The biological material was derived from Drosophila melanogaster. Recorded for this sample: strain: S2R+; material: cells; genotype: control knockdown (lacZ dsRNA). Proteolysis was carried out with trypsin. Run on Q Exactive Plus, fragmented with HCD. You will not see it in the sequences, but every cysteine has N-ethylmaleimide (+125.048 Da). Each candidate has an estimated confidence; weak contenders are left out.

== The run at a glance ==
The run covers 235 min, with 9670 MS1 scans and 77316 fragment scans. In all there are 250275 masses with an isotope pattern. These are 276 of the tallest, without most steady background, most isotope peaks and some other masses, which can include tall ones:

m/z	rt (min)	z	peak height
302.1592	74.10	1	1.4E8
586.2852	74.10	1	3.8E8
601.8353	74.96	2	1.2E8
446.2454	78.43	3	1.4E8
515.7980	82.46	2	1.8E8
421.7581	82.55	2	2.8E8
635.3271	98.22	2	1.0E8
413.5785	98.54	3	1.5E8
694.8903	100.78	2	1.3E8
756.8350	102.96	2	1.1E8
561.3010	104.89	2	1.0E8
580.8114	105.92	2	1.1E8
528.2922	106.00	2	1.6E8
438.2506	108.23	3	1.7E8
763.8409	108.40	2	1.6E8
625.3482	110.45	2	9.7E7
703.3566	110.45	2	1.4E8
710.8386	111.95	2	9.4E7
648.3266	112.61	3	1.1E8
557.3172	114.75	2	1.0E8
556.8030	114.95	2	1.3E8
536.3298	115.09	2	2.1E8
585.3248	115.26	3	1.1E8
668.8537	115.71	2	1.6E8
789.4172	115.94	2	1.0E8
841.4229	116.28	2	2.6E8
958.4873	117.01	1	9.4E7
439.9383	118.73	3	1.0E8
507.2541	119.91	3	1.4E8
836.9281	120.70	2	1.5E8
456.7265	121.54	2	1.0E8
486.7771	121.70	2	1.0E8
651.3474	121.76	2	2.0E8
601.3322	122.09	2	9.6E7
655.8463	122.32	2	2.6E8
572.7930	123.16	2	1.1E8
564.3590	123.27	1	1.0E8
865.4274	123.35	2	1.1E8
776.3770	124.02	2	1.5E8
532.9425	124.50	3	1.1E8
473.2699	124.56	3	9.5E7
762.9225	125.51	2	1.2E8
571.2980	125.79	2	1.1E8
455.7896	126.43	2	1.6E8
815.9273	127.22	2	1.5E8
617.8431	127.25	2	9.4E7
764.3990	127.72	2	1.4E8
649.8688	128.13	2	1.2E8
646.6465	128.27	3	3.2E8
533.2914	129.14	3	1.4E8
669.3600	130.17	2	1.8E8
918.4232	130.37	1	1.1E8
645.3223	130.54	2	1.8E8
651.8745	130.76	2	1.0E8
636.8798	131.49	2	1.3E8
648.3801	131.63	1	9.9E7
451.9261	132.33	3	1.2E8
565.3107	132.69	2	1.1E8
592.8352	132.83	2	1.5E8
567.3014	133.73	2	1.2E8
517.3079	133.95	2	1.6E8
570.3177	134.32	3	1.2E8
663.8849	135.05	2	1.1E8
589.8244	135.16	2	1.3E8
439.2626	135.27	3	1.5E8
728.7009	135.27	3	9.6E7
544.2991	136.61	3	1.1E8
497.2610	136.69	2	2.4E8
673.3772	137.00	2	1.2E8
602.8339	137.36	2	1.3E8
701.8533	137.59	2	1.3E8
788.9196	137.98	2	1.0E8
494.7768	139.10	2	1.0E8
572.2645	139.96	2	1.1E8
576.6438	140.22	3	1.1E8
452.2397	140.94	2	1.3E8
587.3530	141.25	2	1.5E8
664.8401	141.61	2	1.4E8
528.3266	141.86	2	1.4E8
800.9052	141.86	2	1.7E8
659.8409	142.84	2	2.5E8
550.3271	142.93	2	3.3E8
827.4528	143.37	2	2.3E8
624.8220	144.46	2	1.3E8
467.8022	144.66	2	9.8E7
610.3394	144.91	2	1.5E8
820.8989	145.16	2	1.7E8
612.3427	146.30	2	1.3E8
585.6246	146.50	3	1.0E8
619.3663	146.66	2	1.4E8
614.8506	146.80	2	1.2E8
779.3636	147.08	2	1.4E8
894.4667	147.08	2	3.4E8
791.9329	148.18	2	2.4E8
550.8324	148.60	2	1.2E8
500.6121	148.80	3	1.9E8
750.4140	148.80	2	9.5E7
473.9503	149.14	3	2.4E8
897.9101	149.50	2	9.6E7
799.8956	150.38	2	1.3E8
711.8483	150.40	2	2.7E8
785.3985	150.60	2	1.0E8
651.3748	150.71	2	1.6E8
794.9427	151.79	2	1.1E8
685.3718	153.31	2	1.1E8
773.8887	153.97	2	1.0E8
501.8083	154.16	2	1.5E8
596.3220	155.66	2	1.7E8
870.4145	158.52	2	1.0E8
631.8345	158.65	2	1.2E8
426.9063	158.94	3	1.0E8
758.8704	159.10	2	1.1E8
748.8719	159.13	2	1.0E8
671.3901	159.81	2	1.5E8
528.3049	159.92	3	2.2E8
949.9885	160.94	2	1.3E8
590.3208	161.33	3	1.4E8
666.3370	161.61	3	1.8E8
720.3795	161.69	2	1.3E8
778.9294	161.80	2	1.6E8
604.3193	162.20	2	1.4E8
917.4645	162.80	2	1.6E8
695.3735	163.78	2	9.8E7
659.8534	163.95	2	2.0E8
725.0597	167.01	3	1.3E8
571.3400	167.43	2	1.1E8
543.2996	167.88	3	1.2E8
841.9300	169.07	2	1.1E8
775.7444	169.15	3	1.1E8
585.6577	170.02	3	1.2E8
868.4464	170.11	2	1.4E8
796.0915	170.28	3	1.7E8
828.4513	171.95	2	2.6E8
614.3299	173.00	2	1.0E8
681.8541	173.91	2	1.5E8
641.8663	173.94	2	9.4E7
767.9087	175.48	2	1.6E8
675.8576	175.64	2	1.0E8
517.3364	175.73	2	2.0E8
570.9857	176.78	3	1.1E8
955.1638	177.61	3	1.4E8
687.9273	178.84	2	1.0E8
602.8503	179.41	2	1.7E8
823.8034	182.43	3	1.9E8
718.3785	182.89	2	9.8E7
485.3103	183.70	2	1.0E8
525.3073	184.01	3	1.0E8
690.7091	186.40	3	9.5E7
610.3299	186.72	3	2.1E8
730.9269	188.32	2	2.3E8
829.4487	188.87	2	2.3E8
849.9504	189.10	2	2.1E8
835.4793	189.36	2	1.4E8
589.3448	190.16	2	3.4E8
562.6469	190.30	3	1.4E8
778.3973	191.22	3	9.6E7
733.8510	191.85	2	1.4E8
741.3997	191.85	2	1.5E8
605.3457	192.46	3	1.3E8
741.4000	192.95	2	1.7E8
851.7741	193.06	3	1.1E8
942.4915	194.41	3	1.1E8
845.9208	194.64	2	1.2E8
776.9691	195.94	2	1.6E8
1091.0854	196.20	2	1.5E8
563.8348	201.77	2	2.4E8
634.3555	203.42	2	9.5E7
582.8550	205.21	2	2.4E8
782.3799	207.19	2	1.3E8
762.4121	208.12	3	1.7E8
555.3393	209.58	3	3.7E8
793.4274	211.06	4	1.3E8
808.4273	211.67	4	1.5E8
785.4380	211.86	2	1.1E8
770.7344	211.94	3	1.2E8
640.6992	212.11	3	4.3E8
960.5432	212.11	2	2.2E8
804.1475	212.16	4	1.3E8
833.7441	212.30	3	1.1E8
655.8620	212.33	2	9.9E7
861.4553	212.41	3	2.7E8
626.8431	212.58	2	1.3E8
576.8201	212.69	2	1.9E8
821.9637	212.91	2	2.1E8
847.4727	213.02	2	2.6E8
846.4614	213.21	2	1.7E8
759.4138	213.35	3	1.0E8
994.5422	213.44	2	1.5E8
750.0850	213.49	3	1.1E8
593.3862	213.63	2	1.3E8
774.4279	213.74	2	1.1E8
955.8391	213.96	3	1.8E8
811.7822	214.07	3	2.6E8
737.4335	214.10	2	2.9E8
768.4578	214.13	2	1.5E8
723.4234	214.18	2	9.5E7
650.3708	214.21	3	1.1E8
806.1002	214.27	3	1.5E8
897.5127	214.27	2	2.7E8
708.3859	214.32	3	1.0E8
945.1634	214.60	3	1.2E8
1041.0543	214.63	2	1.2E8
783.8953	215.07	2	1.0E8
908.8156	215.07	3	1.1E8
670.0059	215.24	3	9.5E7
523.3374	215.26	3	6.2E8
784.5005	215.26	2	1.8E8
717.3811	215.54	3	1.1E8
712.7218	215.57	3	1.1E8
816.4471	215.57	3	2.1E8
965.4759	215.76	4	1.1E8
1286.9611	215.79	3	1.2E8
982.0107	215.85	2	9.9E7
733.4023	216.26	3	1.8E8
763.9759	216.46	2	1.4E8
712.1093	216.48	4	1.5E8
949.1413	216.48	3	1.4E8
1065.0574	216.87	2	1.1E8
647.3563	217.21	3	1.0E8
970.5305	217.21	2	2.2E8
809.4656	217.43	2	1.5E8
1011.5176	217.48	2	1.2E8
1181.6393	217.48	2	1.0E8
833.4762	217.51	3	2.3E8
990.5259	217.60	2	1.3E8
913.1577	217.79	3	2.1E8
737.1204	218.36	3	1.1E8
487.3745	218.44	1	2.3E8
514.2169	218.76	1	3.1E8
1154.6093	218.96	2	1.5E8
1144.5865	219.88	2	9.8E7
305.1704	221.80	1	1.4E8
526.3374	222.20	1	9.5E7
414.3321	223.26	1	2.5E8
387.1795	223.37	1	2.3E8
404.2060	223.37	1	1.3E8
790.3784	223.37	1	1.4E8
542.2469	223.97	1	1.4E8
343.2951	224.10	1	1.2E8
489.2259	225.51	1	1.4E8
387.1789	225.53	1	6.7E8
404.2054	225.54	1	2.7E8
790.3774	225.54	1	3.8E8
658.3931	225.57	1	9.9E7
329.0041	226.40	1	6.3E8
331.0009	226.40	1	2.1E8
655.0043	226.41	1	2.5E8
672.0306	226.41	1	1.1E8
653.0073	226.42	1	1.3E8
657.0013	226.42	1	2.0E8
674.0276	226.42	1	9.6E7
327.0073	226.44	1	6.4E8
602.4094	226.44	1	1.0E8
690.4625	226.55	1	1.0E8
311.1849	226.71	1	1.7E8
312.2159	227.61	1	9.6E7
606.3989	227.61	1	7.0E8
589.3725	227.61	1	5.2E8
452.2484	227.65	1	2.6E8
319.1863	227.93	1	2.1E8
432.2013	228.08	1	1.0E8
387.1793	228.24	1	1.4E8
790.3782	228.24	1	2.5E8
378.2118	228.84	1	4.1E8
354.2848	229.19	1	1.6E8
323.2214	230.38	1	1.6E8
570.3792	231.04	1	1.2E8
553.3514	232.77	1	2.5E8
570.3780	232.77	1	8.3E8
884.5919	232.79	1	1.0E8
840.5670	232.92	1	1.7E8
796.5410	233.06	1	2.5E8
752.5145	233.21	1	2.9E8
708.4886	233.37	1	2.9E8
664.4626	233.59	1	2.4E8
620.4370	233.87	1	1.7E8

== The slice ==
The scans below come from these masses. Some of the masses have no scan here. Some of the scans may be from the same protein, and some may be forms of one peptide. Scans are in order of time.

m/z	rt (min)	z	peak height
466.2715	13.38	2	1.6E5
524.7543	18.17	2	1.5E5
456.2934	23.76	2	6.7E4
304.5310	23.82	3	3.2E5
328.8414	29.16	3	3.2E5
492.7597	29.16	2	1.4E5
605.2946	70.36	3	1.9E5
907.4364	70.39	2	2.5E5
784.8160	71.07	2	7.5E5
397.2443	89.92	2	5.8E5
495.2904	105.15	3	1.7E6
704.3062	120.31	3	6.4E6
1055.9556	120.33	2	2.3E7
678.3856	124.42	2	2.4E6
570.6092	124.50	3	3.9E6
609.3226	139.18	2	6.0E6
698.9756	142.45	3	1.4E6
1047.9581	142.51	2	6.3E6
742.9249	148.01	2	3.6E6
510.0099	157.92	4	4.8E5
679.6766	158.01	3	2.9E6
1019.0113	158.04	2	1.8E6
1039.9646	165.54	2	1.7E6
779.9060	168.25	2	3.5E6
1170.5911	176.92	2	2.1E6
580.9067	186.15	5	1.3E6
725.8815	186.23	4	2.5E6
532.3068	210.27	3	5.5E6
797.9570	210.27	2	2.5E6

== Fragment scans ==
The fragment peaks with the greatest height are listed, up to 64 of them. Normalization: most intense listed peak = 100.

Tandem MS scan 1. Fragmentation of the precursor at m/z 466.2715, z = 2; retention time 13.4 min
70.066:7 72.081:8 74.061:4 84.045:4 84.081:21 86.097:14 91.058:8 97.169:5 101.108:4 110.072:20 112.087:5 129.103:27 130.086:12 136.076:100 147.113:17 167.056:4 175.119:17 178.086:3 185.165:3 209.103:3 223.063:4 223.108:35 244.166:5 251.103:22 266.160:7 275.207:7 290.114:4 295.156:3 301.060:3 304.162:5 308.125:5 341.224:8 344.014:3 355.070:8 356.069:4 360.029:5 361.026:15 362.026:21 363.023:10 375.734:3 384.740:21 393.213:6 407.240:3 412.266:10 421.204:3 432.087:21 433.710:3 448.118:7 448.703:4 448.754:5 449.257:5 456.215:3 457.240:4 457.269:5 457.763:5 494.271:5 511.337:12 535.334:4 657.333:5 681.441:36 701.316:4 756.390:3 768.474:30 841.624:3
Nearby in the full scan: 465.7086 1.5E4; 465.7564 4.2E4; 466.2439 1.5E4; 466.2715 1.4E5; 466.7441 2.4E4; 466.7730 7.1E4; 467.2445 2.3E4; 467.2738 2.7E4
Interpreted peaks: 147.113 [y1]; 275.207 [y2]; 412.266 [y3]; 511.337 [y4]; 681.441 [y6]; 341.224 [y6²⁺]; 768.474 [y7]; 384.740 [y7²⁺]; 251.103 [b2]; 308.125 [b3]; 421.204 [b4]; 657.333 [b6]; 129.103 [y1-H2O]; 130.086 [y1-NH3]; 375.734 [y7-H2O²⁺]; 290.114 [b3-H2O]; 223.108 [a2]; 393.213 [a4]; 457.269 [precursor-H2O²⁺]; 457.763 [precursor-NH3²⁺]; 266.160 [int. HK]; 407.240 [int. GIVH]; 72.081 [imm(V)]; 84.081 [imm(K-NH3)]; 86.097 [imm(L/I)]; 101.108 [imm(K)]; 110.072 [imm(H)]; 136.076 [imm(Y)]
Match: YSGIVHKK
Estimated confidence: 99%
Runners-up: nothing close
Protein: Large ribosomal subunit protein eL28 (RpL28, Q9VZS5)

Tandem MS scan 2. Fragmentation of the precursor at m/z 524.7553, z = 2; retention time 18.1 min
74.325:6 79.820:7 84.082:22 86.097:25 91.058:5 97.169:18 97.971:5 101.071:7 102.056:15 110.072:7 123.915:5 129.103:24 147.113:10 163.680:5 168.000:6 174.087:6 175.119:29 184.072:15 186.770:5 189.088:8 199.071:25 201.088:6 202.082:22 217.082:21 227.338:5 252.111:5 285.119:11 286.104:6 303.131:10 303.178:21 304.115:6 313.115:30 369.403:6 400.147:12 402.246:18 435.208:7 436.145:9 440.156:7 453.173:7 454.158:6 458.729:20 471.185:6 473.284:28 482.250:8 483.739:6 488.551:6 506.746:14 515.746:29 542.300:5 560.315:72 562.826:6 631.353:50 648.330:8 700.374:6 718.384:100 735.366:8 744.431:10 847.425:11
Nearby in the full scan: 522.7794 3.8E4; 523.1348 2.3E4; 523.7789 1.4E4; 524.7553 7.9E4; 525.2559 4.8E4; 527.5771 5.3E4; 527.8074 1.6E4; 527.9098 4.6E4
Interpreted peaks: 175.119 [y1]; 303.178 [y2]; 402.246 [y3]; 473.284 [y4]; 560.315 [y5]; 631.353 [y6]; 718.384 [y7]; 847.425 [y8]; 202.082 [b3]; 542.300 [y5-H2O]; 700.374 [y7-H2O]; 458.729 [y9-H2O²⁺]; 184.072 [b3-H2O]; 313.115 [b4-H2O]; 400.147 [b5-H2O]; 471.185 [b6-H2O]; 174.087 [a3]; 515.746 [precursor-H2O²⁺]; 189.088 [int. SE-CO]; 199.071 [int. SE-H2O]; 217.082 [int. SE]; 286.104 [int. SES-H2O]; 304.115 [int. SES]; 101.071 [imm(Q)]; 102.056 [imm(E)]
Match: GGSESASAVQR
Estimated confidence: 99%
Runners-up: nothing close
Protein: Leucine-rich repeat, isoform F (LRR, A0A0B4KEE7)

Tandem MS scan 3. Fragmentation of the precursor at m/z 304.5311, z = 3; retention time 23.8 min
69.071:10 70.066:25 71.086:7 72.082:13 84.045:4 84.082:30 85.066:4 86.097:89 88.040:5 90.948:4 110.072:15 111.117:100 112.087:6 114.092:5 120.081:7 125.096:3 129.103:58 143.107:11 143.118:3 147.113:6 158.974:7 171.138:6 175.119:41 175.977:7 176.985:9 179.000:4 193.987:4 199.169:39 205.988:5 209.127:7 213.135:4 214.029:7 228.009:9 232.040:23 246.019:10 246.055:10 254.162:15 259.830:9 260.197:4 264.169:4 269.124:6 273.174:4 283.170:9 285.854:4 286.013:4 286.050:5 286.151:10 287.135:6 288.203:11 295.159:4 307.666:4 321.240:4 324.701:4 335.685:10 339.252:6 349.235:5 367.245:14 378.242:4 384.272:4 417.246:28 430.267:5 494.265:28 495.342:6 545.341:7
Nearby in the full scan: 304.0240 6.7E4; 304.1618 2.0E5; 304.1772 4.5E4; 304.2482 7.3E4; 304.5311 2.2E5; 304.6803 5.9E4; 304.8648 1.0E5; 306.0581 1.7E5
Interpreted peaks: 175.119 [y1]; 417.246 [y3]; 209.127 [y3²⁺]; 545.341 [y4]; 273.174 [y4²⁺]; 378.242 [y6²⁺]; 254.162 [b2]; 367.245 [b3]; 495.342 [b4]; 286.151 [y2-H2O]; 287.135 [y2-NH3]; 264.169 [y4-H2O²⁺]; 349.235 [b3-H2O]; 339.252 [a3]; 70.066 [imm(P)]; 84.045 [imm(E-H2O)]; 84.082 [imm(K-NH3)]; 86.097 [imm(L/I)]; 112.087 [imm(R-NH3)]
Match: RPIKLER
Estimated confidence: 95%
Runners-up: nothing close
Protein: Leucine-rich repeat, isoform F (LRR, A0A0B4KEE7)

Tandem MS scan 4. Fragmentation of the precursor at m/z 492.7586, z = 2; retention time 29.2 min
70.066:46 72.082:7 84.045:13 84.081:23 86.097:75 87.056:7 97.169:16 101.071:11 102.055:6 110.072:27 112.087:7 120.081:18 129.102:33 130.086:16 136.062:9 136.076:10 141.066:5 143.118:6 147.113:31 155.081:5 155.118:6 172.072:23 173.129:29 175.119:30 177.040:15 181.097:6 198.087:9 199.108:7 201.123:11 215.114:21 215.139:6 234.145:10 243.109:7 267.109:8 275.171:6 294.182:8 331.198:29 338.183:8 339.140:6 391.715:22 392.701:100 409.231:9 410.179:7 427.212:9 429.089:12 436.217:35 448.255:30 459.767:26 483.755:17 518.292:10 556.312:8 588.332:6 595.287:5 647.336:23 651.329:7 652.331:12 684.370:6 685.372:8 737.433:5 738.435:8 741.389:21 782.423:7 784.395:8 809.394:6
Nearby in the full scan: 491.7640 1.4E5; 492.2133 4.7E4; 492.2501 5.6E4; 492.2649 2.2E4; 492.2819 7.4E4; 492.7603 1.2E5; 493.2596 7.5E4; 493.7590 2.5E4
Interpreted peaks: 175.119 [y1]; 518.292 [y4]; 647.336 [y5]; 784.395 [y6]; 392.701 [y6²⁺]; 436.217 [y7²⁺]; 201.123 [b2]; 338.183 [b3]; 427.212 [y7-H2O²⁺]; 173.129 [a2]; 483.755 [precursor-H2O²⁺]; 84.045 [imm(E-H2O)]; 86.097 [imm(L/I)]; 102.055 [imm(E)]; 110.072 [imm(H)]; 112.087 [imm(R-NH3)]
Match: LSHETLER
Estimated confidence: 98%
Runners-up: nothing close
Protein: Leucine-rich repeat, isoform F (LRR, A0A0B4KEE7)

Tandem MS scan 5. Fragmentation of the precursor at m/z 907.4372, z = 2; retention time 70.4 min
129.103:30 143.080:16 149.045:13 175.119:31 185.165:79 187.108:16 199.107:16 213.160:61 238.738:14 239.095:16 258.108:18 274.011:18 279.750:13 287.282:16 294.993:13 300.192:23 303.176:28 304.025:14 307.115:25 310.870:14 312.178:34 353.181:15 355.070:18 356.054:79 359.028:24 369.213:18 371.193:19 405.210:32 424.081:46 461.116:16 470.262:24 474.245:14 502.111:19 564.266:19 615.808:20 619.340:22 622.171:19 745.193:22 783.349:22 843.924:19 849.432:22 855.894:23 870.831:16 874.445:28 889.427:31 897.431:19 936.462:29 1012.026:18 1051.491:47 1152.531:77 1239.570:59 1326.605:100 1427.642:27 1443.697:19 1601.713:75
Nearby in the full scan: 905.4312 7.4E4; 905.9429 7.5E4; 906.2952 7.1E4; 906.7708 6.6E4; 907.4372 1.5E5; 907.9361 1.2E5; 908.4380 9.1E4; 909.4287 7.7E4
Interpreted peaks: 175.119 [y1]; 405.210 [y3]; 619.340 [y5]; 849.432 [y7]; 936.462 [y8]; 1051.491 [y9]; 1152.531 [y10]; 1239.570 [y11]; 1326.605 [y12]; 1427.642 [y13]; 1601.713 [y15]; 213.160 [b2]; 300.192 [b3]; 369.213 [b4-H2O]; 470.262 [b5-H2O]; 185.165 [a2]; 187.108 [int. VS]
Match: IVSSTSSTDSTETITER
Estimated confidence: 99%
Runners-up: nothing close
Protein: Leucine-rich repeat, isoform F (LRR, A0A0B4KEE7)

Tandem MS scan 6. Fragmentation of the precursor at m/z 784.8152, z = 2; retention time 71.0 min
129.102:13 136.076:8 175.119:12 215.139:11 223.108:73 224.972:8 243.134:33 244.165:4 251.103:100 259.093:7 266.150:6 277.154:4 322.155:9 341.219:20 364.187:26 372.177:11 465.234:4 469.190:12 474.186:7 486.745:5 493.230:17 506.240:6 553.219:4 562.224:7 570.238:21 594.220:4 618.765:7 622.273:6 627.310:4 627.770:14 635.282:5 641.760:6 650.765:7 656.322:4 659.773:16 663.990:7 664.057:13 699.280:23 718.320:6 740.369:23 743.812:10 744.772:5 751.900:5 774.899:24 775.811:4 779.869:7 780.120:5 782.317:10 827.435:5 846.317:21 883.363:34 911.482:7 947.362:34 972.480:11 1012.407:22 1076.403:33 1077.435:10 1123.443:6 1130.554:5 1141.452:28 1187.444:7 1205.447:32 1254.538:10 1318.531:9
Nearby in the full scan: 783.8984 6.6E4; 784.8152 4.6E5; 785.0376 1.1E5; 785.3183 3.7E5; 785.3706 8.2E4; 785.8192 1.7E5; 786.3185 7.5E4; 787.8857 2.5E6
Interpreted peaks: 175.119 [y1]; 469.190 [y3]; 570.238 [y4]; 699.280 [y5]; 846.317 [y6]; 947.362 [y7]; 474.186 [y7²⁺]; 1076.403 [y8]; 1205.447 [y9]; 1318.531 [y10]; 659.773 [y10²⁺]; 251.103 [b2]; 364.187 [b3]; 493.230 [b4]; 622.273 [b5]; 782.317 [y6-CH4SO]; 883.363 [y7-CH4SO]; 1012.407 [y8-CH4SO]; 1141.452 [y9-CH4SO]; 1187.444 [y9-H2O]; 594.220 [y9-H2O²⁺]; 1254.538 [y10-CH4SO]; 627.770 [y10-CH4SO²⁺]; 650.765 [y10-H2O²⁺]; 223.108 [a2]; 465.234 [a4]; 775.811 [precursor-H2O²⁺]; 215.139 [int. LE-CO]; 243.134 [int. LE]; 259.093 [int. EE]; 277.154 [int. YL]; 372.177 [int. LEE]; 136.076 [imm(Y)]
Match: SYLEETM[+15.9949]ETMM[+31.9898]R
Estimated confidence: 55%
Runners-up: SYLEETM[+15.9949]ETM[+31.9898]MR - 35%
Same sequence; the site is what is uncertain.
Protein: Leucine-rich repeat, isoform F (LRR, A0A0B4KEE7)

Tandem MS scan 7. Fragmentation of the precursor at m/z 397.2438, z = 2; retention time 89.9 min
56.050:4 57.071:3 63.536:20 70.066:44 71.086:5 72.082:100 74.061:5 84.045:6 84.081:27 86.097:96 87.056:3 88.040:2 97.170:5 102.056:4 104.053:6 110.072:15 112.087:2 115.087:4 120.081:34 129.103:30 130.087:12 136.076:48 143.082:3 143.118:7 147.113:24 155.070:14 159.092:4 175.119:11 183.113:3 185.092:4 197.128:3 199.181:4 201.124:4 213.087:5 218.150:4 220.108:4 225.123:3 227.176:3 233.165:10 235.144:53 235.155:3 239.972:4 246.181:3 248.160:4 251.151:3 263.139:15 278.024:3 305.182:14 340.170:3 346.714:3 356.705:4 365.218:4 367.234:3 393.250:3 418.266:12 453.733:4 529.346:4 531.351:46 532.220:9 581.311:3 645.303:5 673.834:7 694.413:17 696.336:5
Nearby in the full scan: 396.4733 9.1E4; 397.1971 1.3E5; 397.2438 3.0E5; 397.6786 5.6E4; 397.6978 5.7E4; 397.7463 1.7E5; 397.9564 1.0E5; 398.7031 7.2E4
Interpreted peaks: 147.113 [y1]; 218.150 [y2]; 305.182 [y3]; 418.266 [y4]; 531.351 [y5]; 694.413 [y6]; 263.139 [b2]; 129.103 [y1-H2O]; 130.087 [y1-NH3]; 201.124 [y2-NH3]; 235.144 [a2]; 199.181 [int. LL-CO]; 227.176 [int. LL]; 72.082 [imm(V)]; 84.081 [imm(K-NH3)]; 86.097 [imm(L/I)]; 136.076 [imm(Y)]
Match: VYLLSAK
Estimated confidence: 99%
Runners-up: nothing close
Protein: Leucine-rich repeat, isoform F (LRR, A0A0B4KEE7)

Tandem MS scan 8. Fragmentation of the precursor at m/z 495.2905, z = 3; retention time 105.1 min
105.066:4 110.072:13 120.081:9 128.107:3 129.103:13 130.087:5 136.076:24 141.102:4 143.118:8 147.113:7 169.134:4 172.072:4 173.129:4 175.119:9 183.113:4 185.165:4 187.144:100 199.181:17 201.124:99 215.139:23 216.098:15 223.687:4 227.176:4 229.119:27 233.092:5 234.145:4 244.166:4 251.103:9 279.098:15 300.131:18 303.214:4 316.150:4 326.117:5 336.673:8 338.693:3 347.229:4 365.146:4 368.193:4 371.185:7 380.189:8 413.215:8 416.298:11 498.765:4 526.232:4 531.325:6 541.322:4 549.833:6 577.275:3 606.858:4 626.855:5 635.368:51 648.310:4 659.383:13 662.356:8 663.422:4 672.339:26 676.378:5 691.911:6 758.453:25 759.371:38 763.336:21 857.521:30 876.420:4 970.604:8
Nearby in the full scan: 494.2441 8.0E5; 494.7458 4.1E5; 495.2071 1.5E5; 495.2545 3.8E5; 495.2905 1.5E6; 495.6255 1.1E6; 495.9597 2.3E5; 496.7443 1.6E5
Interpreted peaks: 147.113 [y1]; 303.214 [y2]; 416.298 [y3]; 531.325 [y4]; 659.383 [y5]; 758.453 [y6]; 857.521 [y7]; 970.604 [y8]; 549.833 [y9²⁺]; 606.858 [y10²⁺]; 635.368 [y11²⁺]; 691.911 [y12²⁺]; 215.139 [b2]; 129.103 [y1-H2O]; 130.087 [y1-NH3]; 541.322 [y9-NH3²⁺]; 626.855 [y11-NH3²⁺]; 368.193 [b4-H2O]; 187.144 [a2]; 244.166 [a3]; 300.131 [int. GNQ]; 413.215 [int. LGNQ]
Match: TLGNQIVVQDLRK
Estimated confidence: 99%
Runners-up: nothing close
Protein: Leucine-rich repeat, isoform F (LRR, A0A0B4KEE7)

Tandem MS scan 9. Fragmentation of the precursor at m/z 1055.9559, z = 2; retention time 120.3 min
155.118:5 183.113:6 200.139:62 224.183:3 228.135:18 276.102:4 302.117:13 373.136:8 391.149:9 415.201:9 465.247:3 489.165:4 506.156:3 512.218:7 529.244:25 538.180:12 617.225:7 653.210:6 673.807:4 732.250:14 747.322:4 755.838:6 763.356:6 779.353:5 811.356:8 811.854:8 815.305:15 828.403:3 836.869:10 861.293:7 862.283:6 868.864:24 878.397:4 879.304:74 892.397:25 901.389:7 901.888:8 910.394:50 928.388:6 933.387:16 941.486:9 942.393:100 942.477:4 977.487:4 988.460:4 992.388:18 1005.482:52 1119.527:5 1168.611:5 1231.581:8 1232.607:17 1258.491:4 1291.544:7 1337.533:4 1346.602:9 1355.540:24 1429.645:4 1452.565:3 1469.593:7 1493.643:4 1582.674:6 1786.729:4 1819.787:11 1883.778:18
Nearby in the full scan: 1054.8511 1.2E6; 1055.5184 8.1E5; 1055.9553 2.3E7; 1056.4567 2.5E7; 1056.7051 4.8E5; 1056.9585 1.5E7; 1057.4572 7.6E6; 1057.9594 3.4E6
Interpreted peaks: 391.149 [y3]; 538.180 [y4]; 653.210 [y5]; 879.304 [y7]; 992.388 [y8]; 1258.491 [y10]; 1355.540 [y11]; 1469.593 [y12]; 1582.674 [y13]; 1786.729 [y15]; 1883.778 [y16]; 942.393 [y16²⁺]; 228.135 [b2]; 529.244 [b5]; 1119.527 [b10]; 1232.607 [b11]; 373.136 [y3-H2O]; 815.305 [y7-CH4SO]; 861.293 [y7-H2O]; 862.283 [y7-NH3]; 928.388 [y8-CH4SO]; 1291.544 [y11-CH4SO]; 1337.533 [y11-H2O]; 1452.565 [y12-NH3]; 1819.787 [y16-CH4SO]; 910.394 [y16-CH4SO²⁺]; 933.387 [y16-H2O²⁺]; 465.247 [b5-CH4SO]; 512.218 [b5-NH3]; 1168.611 [b11-CH4SO]; 200.139 [a2]; 276.102 [int. M[+15.9949]Q]; 302.117 [int. PGM[+15.9949]]; 415.201 [int. IPGM[+15.9949]]; 489.165 [int. PEDM[+15.9949]]; 506.156 [int. DM[+15.9949]QD]; 617.225 [int. PEDM[+15.9949]Q]; 732.250 [int. PEDM[+15.9949]QD]
Match: NIPGM[+15.9949]LNPHELPEDM[+15.9949]QDE
Estimated confidence: 99%
Runners-up: nothing close
Protein: Exportin-1 (emb, Q9TVM2)

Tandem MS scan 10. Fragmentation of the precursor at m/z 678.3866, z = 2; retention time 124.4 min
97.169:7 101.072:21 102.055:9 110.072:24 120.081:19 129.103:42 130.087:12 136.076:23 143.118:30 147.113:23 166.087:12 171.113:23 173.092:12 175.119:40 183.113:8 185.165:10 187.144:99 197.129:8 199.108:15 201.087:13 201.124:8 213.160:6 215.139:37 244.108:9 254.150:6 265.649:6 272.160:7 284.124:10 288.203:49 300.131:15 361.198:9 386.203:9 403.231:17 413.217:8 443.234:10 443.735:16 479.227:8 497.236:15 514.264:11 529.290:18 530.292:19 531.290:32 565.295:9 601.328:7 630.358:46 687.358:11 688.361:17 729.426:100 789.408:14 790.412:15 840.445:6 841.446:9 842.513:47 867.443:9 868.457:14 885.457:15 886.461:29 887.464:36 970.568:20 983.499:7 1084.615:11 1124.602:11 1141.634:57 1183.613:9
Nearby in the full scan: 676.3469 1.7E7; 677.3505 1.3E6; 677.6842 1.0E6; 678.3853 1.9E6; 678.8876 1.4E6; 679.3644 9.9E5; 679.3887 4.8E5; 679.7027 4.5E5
Compared with scan 8, the neutral mass is about 128.09 Da lighter. The peaks in common include that scan's b2. Moved by the same mass: scan 8's y2 to 175.119 (y1 here), y3 to 288.203 (y2 here), y4 to 403.231 (y3 here), y5 to 531.290 (y4 here), y6 to 630.358 (y5 here).
Interpreted peaks: 175.119 [y1]; 288.203 [y2]; 403.231 [y3]; 531.290 [y4]; 630.358 [y5]; 729.426 [y6]; 842.513 [y7]; 970.568 [y8]; 1084.615 [y9]; 1141.634 [y10]; 215.139 [b2]; 272.160 [b3]; 386.203 [b4]; 514.264 [b5]; 1124.602 [y10-NH3]; 197.129 [b2-H2O]; 254.150 [b3-H2O]; 497.236 [b5-NH3]; 187.144 [a2]; 143.118 [int. LG-CO]; 171.113 [int. LG]; 185.165 [int. IV-CO]; 213.160 [int. IV]; 300.131 [int. GNQ]; 413.217 [int. LGNQ]; 101.072 [imm(Q)]
Match: TLGNQIVVQDLR
Estimated confidence: 99%
Runners-up: nothing close
Protein: Leucine-rich repeat, isoform F (LRR, A0A0B4KEE7)

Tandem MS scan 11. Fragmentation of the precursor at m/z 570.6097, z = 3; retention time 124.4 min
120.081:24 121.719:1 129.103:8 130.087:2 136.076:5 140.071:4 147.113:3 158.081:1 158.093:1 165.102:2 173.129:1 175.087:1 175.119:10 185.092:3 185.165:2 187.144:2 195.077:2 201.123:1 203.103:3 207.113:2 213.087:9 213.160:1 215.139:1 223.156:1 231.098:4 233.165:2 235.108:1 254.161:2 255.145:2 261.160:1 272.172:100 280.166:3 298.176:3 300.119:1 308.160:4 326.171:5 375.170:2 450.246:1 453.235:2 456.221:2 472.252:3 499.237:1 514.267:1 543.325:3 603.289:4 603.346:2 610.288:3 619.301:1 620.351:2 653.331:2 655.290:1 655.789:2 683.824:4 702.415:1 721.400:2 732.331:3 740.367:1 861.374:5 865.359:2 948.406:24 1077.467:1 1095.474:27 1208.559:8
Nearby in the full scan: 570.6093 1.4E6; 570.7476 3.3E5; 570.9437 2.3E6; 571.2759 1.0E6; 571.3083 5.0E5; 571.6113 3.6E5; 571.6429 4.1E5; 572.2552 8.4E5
Interpreted peaks: 175.119 [y1]; 272.172 [y2]; 610.288 [y10²⁺]; 683.824 [y11²⁺]; 740.367 [y12²⁺]; 231.098 [b2]; 158.093 [y1-NH3]; 254.161 [y2-H2O]; 255.145 [y2-NH3]; 456.221 [y4-H2O]; 213.087 [b2-H2O]; 326.171 [b3-H2O]; 203.103 [a2]; 185.092 [int. PS]; 187.144 [int. TI-CO]; 207.113 [int. FS-CO]; 215.139 [int. TI]; 233.165 [int. IF-CO]; 235.108 [int. FS]; 261.160 [int. IF]; 300.119 [int. PSD]; 120.081 [imm(F)]
Match: ETIFSEEFRPSDPR
Estimated confidence: 90%
Runners-up: nothing close
Protein: Leucine-rich repeat, isoform F (LRR, A0A0B4KEE7)

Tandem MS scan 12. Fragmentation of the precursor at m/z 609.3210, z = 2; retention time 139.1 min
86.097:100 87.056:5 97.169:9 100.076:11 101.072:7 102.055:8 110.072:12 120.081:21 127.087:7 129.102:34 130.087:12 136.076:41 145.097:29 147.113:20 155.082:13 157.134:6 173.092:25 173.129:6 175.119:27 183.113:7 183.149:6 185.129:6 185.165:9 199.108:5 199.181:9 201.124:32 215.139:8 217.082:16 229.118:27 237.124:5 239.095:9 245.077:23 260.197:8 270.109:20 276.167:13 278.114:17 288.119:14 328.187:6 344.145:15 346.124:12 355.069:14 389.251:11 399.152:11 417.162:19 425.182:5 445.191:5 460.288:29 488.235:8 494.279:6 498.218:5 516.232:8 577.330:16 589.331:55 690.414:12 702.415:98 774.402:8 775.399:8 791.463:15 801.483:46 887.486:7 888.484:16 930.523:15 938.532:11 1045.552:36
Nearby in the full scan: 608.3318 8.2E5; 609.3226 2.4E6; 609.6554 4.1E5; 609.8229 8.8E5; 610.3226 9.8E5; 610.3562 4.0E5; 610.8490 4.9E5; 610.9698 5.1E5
Interpreted peaks: 175.119 [y1]; 276.167 [y2]; 389.251 [y3]; 460.288 [y4]; 589.331 [y5]; 702.415 [y6]; 801.483 [y7]; 930.523 [y8]; 1045.552 [y9]; 173.092 [b2]; 288.119 [b3]; 417.162 [b4]; 516.232 [b5]; 155.082 [b2-H2O]; 270.109 [b3-H2O]; 399.152 [b4-H2O]; 498.218 [b5-H2O]; 145.097 [a2]; 488.235 [a5]; 157.134 [int. AL-CO]; 185.129 [int. AL]; 201.124 [int. EV-CO]; 215.139 [int. LT]; 217.082 [int. TD]; 229.118 [int. EV]; 245.077 [int. DE]; 344.145 [int. DEV]; 346.124 [int. TDE]; 445.191 [int. TDEV]; 86.097 [imm(L/I)]; 102.055 [imm(E)]
Match: ATDEVLEALTR
Estimated confidence: 99%
Runners-up: nothing close
Protein: Leucine-rich repeat, isoform F (LRR, A0A0B4KEE7)

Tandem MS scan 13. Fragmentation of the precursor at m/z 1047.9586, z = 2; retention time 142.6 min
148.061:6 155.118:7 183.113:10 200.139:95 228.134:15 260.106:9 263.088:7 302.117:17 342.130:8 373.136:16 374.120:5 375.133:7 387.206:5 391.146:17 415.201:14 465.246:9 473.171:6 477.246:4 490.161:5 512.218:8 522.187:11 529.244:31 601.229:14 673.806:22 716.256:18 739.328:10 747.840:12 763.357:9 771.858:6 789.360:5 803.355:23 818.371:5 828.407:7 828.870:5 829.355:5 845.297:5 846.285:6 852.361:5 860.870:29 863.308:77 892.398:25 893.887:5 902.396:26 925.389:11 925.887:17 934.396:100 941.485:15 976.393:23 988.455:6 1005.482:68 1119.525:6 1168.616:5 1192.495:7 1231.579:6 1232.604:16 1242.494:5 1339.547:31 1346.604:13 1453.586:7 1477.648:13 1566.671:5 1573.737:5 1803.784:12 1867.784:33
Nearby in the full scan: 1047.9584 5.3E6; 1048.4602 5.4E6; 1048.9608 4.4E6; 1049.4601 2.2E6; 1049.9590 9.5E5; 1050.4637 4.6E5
Against scan 9, this peptide measures about 15.99 Da lighter. The peaks in common include scan 9's b2, b5, b10, b11 and y3. Moved by the same mass: that scan's y4 to 522.187, y7 to 863.308, y8 to 976.393, y10 to 1242.494, y11 to 1339.547.
Interpreted peaks: 148.061 [y1]; 263.088 [y2]; 391.146 [y3]; 522.187 [y4]; 863.308 [y7]; 976.393 [y8]; 1242.494 [y10]; 1339.547 [y11]; 1453.586 [y12]; 1566.671 [y13]; 1867.784 [y16]; 934.396 [y16²⁺]; 228.134 [b2]; 529.244 [b5]; 1119.525 [b10]; 1232.604 [b11]; 1573.737 [b14]; 373.136 [y3-H2O]; 374.120 [y3-NH3]; 845.297 [y7-H2O]; 846.285 [y7-NH3]; 1803.784 [y16-CH4SO]; 902.396 [y16-CH4SO²⁺]; 925.389 [y16-H2O²⁺]; 925.887 [y16-NH3²⁺]; 465.246 [b5-CH4SO]; 512.218 [b5-NH3]; 1168.616 [b11-CH4SO]; 200.139 [a2]; 260.106 [int. MQ]; 302.117 [int. PGM[+15.9949]]; 342.130 [int. PED]; 375.133 [int. DMQ]; 415.201 [int. IPGM[+15.9949]]; 473.171 [int. PEDM]; 477.246 [int. PHEL]; 490.161 [int. DMQD]; 601.229 [int. PEDMQ]; 716.256 [int. PEDMQD]
Match: NIPGM[+15.9949]LNPHELPEDMQDE
Estimated confidence: 99%
Runners-up: nothing close
Protein: Exportin-1 (emb, Q9TVM2)

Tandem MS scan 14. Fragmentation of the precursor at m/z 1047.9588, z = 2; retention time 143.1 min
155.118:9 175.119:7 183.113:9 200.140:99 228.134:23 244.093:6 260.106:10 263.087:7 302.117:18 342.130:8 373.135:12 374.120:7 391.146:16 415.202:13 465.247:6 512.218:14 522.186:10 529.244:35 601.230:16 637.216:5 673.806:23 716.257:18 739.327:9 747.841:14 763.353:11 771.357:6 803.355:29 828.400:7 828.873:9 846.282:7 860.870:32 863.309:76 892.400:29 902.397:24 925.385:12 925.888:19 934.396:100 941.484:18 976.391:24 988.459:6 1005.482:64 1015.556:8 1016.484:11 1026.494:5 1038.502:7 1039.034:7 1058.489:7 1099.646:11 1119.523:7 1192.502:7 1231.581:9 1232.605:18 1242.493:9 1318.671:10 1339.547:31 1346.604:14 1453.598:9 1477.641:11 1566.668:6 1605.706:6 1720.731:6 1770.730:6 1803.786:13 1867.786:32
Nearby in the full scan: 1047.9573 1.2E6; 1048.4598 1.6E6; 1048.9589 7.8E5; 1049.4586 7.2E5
The same precursor as scan 13 and at about the same time. Shared peaks include scan 13's y7, y8, y10, y11, y12, y13, y16 and y16²⁺.
Interpreted peaks: 263.087 [y2]; 391.146 [y3]; 522.186 [y4]; 637.216 [y5]; 863.309 [y7]; 976.391 [y8]; 1242.493 [y10]; 1339.547 [y11]; 1453.598 [y12]; 1566.668 [y13]; 1770.730 [y15]; 1867.786 [y16]; 934.396 [y16²⁺]; 228.134 [b2]; 529.244 [b5]; 1119.523 [b10]; 1232.605 [b11]; 373.135 [y3-H2O]; 374.120 [y3-NH3]; 846.282 [y7-NH3]; 1803.786 [y16-CH4SO]; 902.397 [y16-CH4SO²⁺]; 925.385 [y16-H2O²⁺]; 925.888 [y16-NH3²⁺]; 465.247 [b5-CH4SO]; 512.218 [b5-NH3]; 200.140 [a2]; 244.093 [int. QD]; 260.106 [int. MQ]; 302.117 [int. PGM[+15.9949]]; 342.130 [int. PED]; 415.202 [int. IPGM[+15.9949]]; 601.230 [int. PEDMQ]; 716.257 [int. PEDMQD]
Match: NIPGM[+15.9949]LNPHELPEDMQDE
Estimated confidence: 99%
Runners-up: nothing close
Protein: Exportin-1 (emb, Q9TVM2)

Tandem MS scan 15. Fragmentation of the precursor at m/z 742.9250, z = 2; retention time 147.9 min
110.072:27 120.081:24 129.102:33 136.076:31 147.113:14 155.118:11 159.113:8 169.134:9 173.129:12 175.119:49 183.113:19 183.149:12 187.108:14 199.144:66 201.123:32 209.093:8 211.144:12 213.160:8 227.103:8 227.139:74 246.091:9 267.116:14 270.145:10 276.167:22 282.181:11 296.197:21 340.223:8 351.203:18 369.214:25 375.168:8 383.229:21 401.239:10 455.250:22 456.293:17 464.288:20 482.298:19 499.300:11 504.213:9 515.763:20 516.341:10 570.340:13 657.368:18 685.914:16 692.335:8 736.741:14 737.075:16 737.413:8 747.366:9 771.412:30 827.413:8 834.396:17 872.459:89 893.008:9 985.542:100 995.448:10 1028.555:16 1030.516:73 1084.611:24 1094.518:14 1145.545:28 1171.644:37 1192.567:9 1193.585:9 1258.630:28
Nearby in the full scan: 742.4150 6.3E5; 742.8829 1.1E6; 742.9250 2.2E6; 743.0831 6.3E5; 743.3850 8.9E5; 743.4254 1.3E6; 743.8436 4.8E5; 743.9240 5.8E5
Interpreted peaks: 175.119 [y1]; 456.293 [y4]; 570.340 [y5]; 657.368 [y6]; 771.412 [y7]; 872.459 [y8]; 985.542 [y9]; 1084.611 [y10]; 1171.644 [y11]; 201.123 [b2]; 401.239 [b4]; 183.113 [b2-H2O]; 296.197 [b3-H2O]; 383.229 [b4-H2O]; 482.298 [b5-H2O]; 173.129 [a2]; 282.181 [int. PAI]
Match: LSISVITNSNPAIR
Estimated confidence: 99%
Runners-up: nothing close
Protein: Leucine-rich repeat, isoform F (LRR, A0A0B4KEE7)

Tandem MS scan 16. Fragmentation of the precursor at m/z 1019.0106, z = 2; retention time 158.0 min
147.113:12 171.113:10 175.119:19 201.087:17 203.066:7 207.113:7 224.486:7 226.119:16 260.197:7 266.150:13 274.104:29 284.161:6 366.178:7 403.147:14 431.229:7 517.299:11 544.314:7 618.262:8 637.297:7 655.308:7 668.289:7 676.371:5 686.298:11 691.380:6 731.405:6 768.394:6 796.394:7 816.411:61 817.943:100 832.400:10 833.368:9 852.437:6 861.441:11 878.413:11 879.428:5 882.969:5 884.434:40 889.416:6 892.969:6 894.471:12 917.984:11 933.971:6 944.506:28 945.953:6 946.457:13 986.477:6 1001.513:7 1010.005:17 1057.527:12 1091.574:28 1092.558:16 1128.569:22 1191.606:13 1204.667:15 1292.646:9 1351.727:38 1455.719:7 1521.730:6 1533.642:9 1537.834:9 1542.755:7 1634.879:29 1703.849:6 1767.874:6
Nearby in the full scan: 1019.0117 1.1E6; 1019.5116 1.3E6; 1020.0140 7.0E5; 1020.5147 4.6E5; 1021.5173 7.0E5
Interpreted peaks: 147.113 [y1]; 861.441 [y8]; 892.969 [y16²⁺]; 366.178 [b3]; 618.262 [b5]; 878.413 [b7]; 945.953 [b17²⁺]; 1010.005 [precursor-H2O²⁺]; 946.457 [b17²⁺+i]
Match: HDLHDFINALGSNQSLQK
Estimated confidence: 70%
Runners-up: HDLHDFINALGSNQSQLK - 10%
These differ by one swap of neighbours.
Protein: Leucine-rich repeat, isoform F (LRR, A0A0B4KEE7), if the peptide is right
Likely interfering peptide: AVVPQSYTVNVM[+15.9949]DESILR, charge 2, m/z 1019.02; its peaks: 171.113 [b2]; 175.119 [y1]; 879.428 [y7]; 1191.606 [y10]; 1292.646 [y11]; 1455.719 [y12]

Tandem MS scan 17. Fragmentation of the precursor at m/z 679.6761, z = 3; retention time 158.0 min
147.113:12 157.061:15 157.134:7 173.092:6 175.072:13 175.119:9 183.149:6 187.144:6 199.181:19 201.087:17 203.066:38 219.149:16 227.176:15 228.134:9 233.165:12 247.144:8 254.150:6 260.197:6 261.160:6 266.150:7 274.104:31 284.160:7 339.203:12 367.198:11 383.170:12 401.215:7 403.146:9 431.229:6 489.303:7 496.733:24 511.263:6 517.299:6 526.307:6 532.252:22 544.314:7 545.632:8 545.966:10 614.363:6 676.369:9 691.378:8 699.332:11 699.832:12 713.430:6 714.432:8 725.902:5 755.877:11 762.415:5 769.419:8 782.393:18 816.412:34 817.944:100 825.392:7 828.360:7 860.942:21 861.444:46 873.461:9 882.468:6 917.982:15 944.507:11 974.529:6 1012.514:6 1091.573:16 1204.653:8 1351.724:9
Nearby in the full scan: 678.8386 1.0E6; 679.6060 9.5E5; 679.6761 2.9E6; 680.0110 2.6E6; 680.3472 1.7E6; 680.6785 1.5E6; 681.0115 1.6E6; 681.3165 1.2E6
Interpreted peaks: 147.113 [y1]; 861.444 [y8]; 431.229 [y8²⁺]; 974.529 [y9]; 383.170 [b6²⁺]; 496.733 [b8²⁺]; 532.252 [b9²⁺]; 825.392 [b15²⁺]
Match: HDLHDFINALGSNQSLQK
Estimated confidence: 90%
Runners-up: nothing close
Protein: Leucine-rich repeat, isoform F (LRR, A0A0B4KEE7)

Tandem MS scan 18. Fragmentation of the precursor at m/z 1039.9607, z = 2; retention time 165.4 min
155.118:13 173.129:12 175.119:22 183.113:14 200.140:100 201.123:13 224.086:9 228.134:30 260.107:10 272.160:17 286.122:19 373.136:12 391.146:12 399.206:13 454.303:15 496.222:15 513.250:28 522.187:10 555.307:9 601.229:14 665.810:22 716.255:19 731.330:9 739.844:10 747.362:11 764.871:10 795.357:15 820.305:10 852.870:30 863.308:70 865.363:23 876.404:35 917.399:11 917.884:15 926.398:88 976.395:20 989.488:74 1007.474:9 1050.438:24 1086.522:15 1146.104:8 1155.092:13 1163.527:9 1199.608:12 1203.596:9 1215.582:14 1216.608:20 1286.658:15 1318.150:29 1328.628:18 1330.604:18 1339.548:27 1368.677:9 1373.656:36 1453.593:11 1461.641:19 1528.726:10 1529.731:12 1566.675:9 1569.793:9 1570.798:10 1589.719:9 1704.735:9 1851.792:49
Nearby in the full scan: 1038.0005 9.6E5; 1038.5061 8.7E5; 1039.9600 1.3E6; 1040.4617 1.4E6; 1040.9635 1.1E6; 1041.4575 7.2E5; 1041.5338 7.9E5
Against scan 13, the neutral mass is about 16.00 Da lighter. The peaks in common include that scan's b2, y3, y4, y7, y8, y11, y12 and y13. Moved by the same mass, divided by the ion's charge: scan 13's b5 to 513.250, b11 to 1216.608, y16 to 1851.792, y16²⁺ to 926.398.
Interpreted peaks: 391.146 [y3]; 522.187 [y4]; 863.308 [y7]; 976.395 [y8]; 1339.548 [y11]; 1453.593 [y12]; 1566.675 [y13]; 1851.792 [y16]; 926.398 [y16²⁺]; 228.134 [b2]; 513.250 [b5]; 1216.608 [b11]; 373.136 [y3-H2O]; 917.399 [y16-H2O²⁺]; 917.884 [y16-NH3²⁺]; 496.222 [b5-NH3]; 200.140 [a2]; 260.107 [int. MQ]; 286.122 [int. PGM]; 399.206 [int. IPGM]; 601.229 [int. PEDMQ]; 716.255 [int. PEDMQD]
Match: NIPGMLNPHELPEDMQDE
Estimated confidence: 90%
Runners-up: nothing close
Protein: Exportin-1 (emb, Q9TVM2)

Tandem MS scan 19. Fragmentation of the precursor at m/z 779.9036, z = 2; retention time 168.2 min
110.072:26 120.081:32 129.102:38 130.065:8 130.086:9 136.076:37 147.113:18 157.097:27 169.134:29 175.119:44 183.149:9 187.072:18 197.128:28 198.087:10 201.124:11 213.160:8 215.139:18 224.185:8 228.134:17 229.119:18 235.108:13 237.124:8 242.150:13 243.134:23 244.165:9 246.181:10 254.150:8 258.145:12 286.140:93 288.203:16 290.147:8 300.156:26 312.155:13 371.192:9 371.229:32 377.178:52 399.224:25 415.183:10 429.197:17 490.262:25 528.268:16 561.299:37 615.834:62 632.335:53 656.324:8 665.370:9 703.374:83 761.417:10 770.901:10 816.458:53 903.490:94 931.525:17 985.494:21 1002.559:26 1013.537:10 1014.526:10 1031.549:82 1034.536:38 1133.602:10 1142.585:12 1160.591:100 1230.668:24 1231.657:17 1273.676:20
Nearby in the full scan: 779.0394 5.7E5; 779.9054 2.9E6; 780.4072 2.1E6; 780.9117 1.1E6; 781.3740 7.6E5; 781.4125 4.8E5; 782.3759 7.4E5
Interpreted peaks: 175.119 [y1]; 290.147 [y2]; 377.178 [y3]; 490.262 [y4]; 561.299 [y5]; 632.335 [y6]; 703.374 [y7]; 816.458 [y8]; 903.490 [y9]; 1031.549 [y10]; 1160.591 [y11]; 1273.676 [y12]; 157.097 [b2]; 286.140 [b3]; 399.224 [b4]; 528.268 [b5]; 656.324 [b6]; 1013.537 [y10-H2O]; 1014.526 [y10-NH3]; 1142.585 [y11-H2O]; 129.102 [a2]; 258.145 [a3]; 371.229 [a4]; 770.901 [precursor-H2O²⁺]; 187.072 [int. GE]; 201.124 [int. SL]; 215.139 [int. EI-CO]; 243.134 [int. EI]; 300.156 [int. GEI]; 371.192 [int. IEQ]; 429.197 [int. GEIE]
Match: VGEIEQSLAAAISDR
Estimated confidence: 99%
Runners-up: nothing close
Protein: Leucine-rich repeat, isoform F (LRR, A0A0B4KEE7)

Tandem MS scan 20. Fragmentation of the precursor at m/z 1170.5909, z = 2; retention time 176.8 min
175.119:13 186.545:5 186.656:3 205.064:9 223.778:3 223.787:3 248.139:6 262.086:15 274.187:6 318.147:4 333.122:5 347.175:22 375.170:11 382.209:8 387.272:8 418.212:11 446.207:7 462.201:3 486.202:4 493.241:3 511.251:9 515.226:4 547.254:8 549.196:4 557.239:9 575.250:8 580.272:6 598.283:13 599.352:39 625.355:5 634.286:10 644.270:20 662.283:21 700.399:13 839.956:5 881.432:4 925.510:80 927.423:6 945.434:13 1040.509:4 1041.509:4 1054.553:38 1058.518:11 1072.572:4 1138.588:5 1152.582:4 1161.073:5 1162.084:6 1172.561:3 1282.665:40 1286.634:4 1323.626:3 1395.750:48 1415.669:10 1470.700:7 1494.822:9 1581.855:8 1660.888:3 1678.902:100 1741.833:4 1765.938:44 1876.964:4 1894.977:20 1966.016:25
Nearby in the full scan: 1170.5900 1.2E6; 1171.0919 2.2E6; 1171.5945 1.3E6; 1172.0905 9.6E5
Interpreted peaks: 175.119 [y1]; 274.187 [y2]; 387.272 [y3]; 599.352 [y5]; 700.399 [y6]; 925.510 [y8]; 1054.553 [y9]; 1282.665 [y11]; 1395.750 [y12]; 1494.822 [y13]; 1581.855 [y14]; 1678.902 [y15]; 839.956 [y15²⁺]; 1765.938 [y16]; 1894.977 [y17]; 1966.016 [y18]; 205.064 [b2]; 262.086 [b3]; 375.170 [b4]; 446.207 [b5]; 575.250 [b6]; 662.283 [b7]; 945.434 [b10]; 1058.518 [b11]; 1286.634 [b13]; 1415.669 [b14]; 1741.833 [b17]; 1660.888 [y15-H2O]; 1876.964 [y17-H2O]; 382.209 [b5-CH4SO]; 511.251 [b6-CH4SO]; 557.239 [b6-H2O]; 598.283 [b7-CH4SO]; 644.270 [b7-H2O]; 881.432 [b10-CH4SO]; 927.423 [b10-H2O]; 1040.509 [b11-H2O]; 347.175 [a4]; 418.212 [a5]; 547.254 [a6]; 634.286 [a7]; 1138.588 [precursor-CH4SO²⁺]; 1162.084 [precursor-NH3²⁺]; 318.147 [int. M[+15.9949]GI]; 625.355 [int. PSVLLD]; 1041.509 [b11-H2O+i]
Match: GM[+15.9949]GIAESPSVLLDEPQTPDIVR
Estimated confidence: 99%
Runners-up: nothing close
Protein: Leucine-rich repeat, isoform F (LRR, A0A0B4KEE7)

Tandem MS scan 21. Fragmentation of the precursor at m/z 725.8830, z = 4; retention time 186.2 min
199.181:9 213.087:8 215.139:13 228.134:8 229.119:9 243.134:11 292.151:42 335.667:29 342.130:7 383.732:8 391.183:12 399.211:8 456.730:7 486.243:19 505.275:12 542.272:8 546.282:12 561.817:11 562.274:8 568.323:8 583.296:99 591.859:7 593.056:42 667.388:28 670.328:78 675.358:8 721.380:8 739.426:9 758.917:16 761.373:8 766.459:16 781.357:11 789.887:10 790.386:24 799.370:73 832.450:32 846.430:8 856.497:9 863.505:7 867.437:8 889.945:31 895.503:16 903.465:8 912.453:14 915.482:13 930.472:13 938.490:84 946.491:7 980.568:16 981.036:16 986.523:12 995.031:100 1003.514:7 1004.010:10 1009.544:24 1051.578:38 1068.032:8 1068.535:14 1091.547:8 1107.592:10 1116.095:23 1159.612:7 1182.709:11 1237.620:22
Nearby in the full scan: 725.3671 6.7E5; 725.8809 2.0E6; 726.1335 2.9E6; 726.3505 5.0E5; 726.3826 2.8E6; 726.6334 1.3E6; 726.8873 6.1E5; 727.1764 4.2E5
Interpreted peaks: 399.211 [y3]; 486.243 [y4]; 583.296 [y5]; 292.151 [y5²⁺]; 670.328 [y6]; 335.667 [y6²⁺]; 799.370 [y7]; 912.453 [y8]; 456.730 [y8²⁺]; 1237.620 [y11]; 761.373 [y13²⁺]; 789.887 [y14²⁺]; 846.430 [y15²⁺]; 889.945 [y16²⁺]; 946.491 [y17²⁺]; 1003.514 [y18²⁺]; 1068.032 [y19²⁺]; 568.323 [b5]; 667.388 [b6]; 766.459 [b7]; 383.732 [b7²⁺]; 895.503 [b8]; 1009.544 [b9]; 505.275 [b9²⁺]; 561.817 [b10²⁺]; 758.917 [b14²⁺]; 832.450 [b15²⁺]; 938.490 [b17²⁺]; 995.031 [b18²⁺]; 1051.578 [b19²⁺]; 1116.095 [b20²⁺]; 1159.612 [b21²⁺]; 781.357 [y7-H2O]; 391.183 [y7-H2O²⁺]; 562.274 [y10-NH3²⁺]; 986.523 [b18-NH3²⁺]; 1107.592 [b20-NH3²⁺]; 721.380 [precursor-H2O⁴⁺]; 213.087 [int. PD]; 215.139 [int. LE-CO]; 228.134 [int. NL]; 229.119 [int. VE]; 243.134 [int. LE]; 1004.010 [y18²⁺+i]; 1068.535 [y19²⁺+i]
Match: VRPQSVVENLSLGHFPDLLESPSSHR
Estimated confidence: 99%
Runners-up: nothing close
Protein: Leucine-rich repeat, isoform F (LRR, A0A0B4KEE7)

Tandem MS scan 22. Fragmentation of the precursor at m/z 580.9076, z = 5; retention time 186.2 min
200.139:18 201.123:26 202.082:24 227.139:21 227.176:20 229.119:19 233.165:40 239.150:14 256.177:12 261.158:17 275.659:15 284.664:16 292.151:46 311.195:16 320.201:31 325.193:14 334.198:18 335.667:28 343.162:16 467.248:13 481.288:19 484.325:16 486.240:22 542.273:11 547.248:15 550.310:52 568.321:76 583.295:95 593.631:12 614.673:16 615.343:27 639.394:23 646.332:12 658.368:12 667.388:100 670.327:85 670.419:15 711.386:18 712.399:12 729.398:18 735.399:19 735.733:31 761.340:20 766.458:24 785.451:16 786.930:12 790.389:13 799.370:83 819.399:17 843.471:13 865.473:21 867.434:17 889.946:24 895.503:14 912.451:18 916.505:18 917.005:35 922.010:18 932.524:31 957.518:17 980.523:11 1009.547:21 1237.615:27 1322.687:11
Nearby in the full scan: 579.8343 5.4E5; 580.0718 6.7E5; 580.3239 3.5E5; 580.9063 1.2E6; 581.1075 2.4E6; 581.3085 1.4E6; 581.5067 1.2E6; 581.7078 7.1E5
Same neutral mass as scan 21, in a different charge state and at about the same time. The peaks in common include scan 21's y5, y5²⁺, y6, y6²⁺, y7, y8, y11 and y16²⁺.
Interpreted peaks: 486.240 [y4]; 583.295 [y5]; 292.151 [y5²⁺]; 670.327 [y6]; 335.667 [y6²⁺]; 799.370 [y7]; 912.451 [y8]; 1237.615 [y11]; 889.946 [y16²⁺]; 593.631 [y16³⁺]; 256.177 [b2]; 481.288 [b4]; 568.321 [b5]; 284.664 [b5²⁺]; 667.388 [b6]; 334.198 [b6²⁺]; 766.458 [b7]; 895.503 [b8]; 1009.547 [b9]; 239.150 [b2-NH3]; 550.310 [b5-H2O]; 275.659 [b5-H2O²⁺]; 325.193 [b6-H2O²⁺]; 639.394 [a6]; 201.123 [int. LS]; 227.176 [int. LL]; 229.119 [int. VE]; 343.162 [int. VEN]
Match: VRPQSVVENLSLGHFPDLLESPSSHR
Estimated confidence: 99%
Runners-up: nothing close
Protein: Leucine-rich repeat, isoform F (LRR, A0A0B4KEE7)

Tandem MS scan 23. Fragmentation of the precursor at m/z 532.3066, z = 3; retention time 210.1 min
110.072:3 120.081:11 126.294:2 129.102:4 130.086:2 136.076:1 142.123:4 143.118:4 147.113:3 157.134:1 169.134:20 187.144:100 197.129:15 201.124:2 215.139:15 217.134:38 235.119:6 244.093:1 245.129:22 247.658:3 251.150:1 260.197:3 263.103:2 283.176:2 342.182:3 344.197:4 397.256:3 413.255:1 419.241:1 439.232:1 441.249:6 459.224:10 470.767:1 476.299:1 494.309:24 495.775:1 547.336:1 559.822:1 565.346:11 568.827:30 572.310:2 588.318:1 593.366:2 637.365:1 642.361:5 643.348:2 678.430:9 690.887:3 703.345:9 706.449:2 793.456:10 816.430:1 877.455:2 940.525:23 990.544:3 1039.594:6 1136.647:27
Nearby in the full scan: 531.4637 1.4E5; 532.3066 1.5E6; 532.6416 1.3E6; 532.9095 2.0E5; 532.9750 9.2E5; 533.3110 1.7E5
Interpreted peaks: 147.113 [y1]; 260.197 [y2]; 397.256 [y3]; 494.309 [y4]; 247.658 [y4²⁺]; 565.346 [y5]; 283.176 [y5²⁺]; 678.430 [y6]; 793.456 [y7]; 940.525 [y8]; 470.767 [y8²⁺]; 1039.594 [y9]; 1136.647 [y10]; 568.827 [y10²⁺]; 642.361 [y11²⁺]; 690.887 [y12²⁺]; 215.139 [b2]; 129.102 [y1-H2O]; 130.086 [y1-NH3]; 476.299 [y4-H2O]; 559.822 [y10-H2O²⁺]; 197.129 [b2-H2O]; 441.249 [b4-H2O]; 637.365 [b6-H2O]; 187.144 [a2]; 217.134 [int. PF-CO]; 235.119 [int. PH]; 245.129 [int. PF]; 251.150 [int. HL]; 263.103 [int. FD]; 342.182 [int. PFP]; 344.197 [int. FPV]; 419.241 [int. IAPH]; 459.224 [int. PVFD]; 572.310 [int. PVFDI]; 588.318 [int. PFPVF]; 643.348 [int. PVFDIA]; 703.345 [int. PFPVFD]; 110.072 [imm(H)]; 120.081 [imm(F)]
Match: TIPFPVFDIAPHLK
Estimated confidence: 99%
Runners-up: nothing close
Protein: Leucine-rich repeat, isoform F (LRR, A0A0B4KEE7)

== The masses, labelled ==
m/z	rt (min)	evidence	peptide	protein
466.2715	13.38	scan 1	YSGIVHKK	RpL28
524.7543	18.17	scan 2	GGSESASAVQR	LRR
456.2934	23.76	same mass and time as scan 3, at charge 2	RPIKLER	LRR
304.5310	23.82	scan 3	RPIKLER	LRR
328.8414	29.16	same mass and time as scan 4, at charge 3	LSHETLER	LRR
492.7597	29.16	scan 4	LSHETLER	LRR
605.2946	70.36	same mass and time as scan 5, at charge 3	IVSSTSSTDSTETITER	LRR
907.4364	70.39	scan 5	IVSSTSSTDSTETITER	LRR
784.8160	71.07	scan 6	SYLEETM[+15.9949]ETMM[+31.9898]R (site uncertain)	LRR
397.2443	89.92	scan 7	VYLLSAK	LRR
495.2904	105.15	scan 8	TLGNQIVVQDLRK	LRR
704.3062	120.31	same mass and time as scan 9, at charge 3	NIPGM[+15.9949]LNPHELPEDM[+15.9949]QDE	emb
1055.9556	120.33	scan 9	NIPGM[+15.9949]LNPHELPEDM[+15.9949]QDE	emb
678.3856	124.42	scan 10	TLGNQIVVQDLR	LRR
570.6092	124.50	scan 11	ETIFSEEFRPSDPR	LRR
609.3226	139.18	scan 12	ATDEVLEALTR	LRR
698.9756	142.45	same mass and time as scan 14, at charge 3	NIPGM[+15.9949]LNPHELPEDMQDE	emb
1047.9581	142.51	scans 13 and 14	NIPGM[+15.9949]LNPHELPEDMQDE	emb
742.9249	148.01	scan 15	LSISVITNSNPAIR	LRR
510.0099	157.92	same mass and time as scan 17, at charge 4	HDLHDFINALGSNQSLQK	LRR
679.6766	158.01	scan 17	HDLHDFINALGSNQSLQK	LRR
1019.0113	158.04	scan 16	HDLHDFINALGSNQSLQK (uncertain)	LRR, if the peptide is right
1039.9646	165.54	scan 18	NIPGMLNPHELPEDMQDE	emb
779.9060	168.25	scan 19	VGEIEQSLAAAISDR	LRR
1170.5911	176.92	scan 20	GM[+15.9949]GIAESPSVLLDEPQTPDIVR	LRR
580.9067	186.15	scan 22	VRPQSVVENLSLGHFPDLLESPSSHR	LRR
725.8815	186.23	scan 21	VRPQSVVENLSLGHFPDLLESPSSHR	LRR
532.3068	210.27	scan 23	TIPFPVFDIAPHLK	LRR
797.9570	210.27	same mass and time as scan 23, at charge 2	TIPFPVFDIAPHLK	LRR

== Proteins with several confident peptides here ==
- Scans 2, 3, 4, 5, 6, 7, 8, 10, 11, 12, 15, 17, 19, 20, 21, 22 and 23: 16 peptides of Leucine-rich repeat, isoform F (LRR, A0A0B4KEE7). These scans cover residues 52-58, 149-162, 241-248, 277-290, 582-599, 655-668, 731-741, 784-795, 804-816, 845-870, 874-895, 948-973, 1116-1122 and 1377-1393 of its 1486 residues. Scan 16 may belong here too.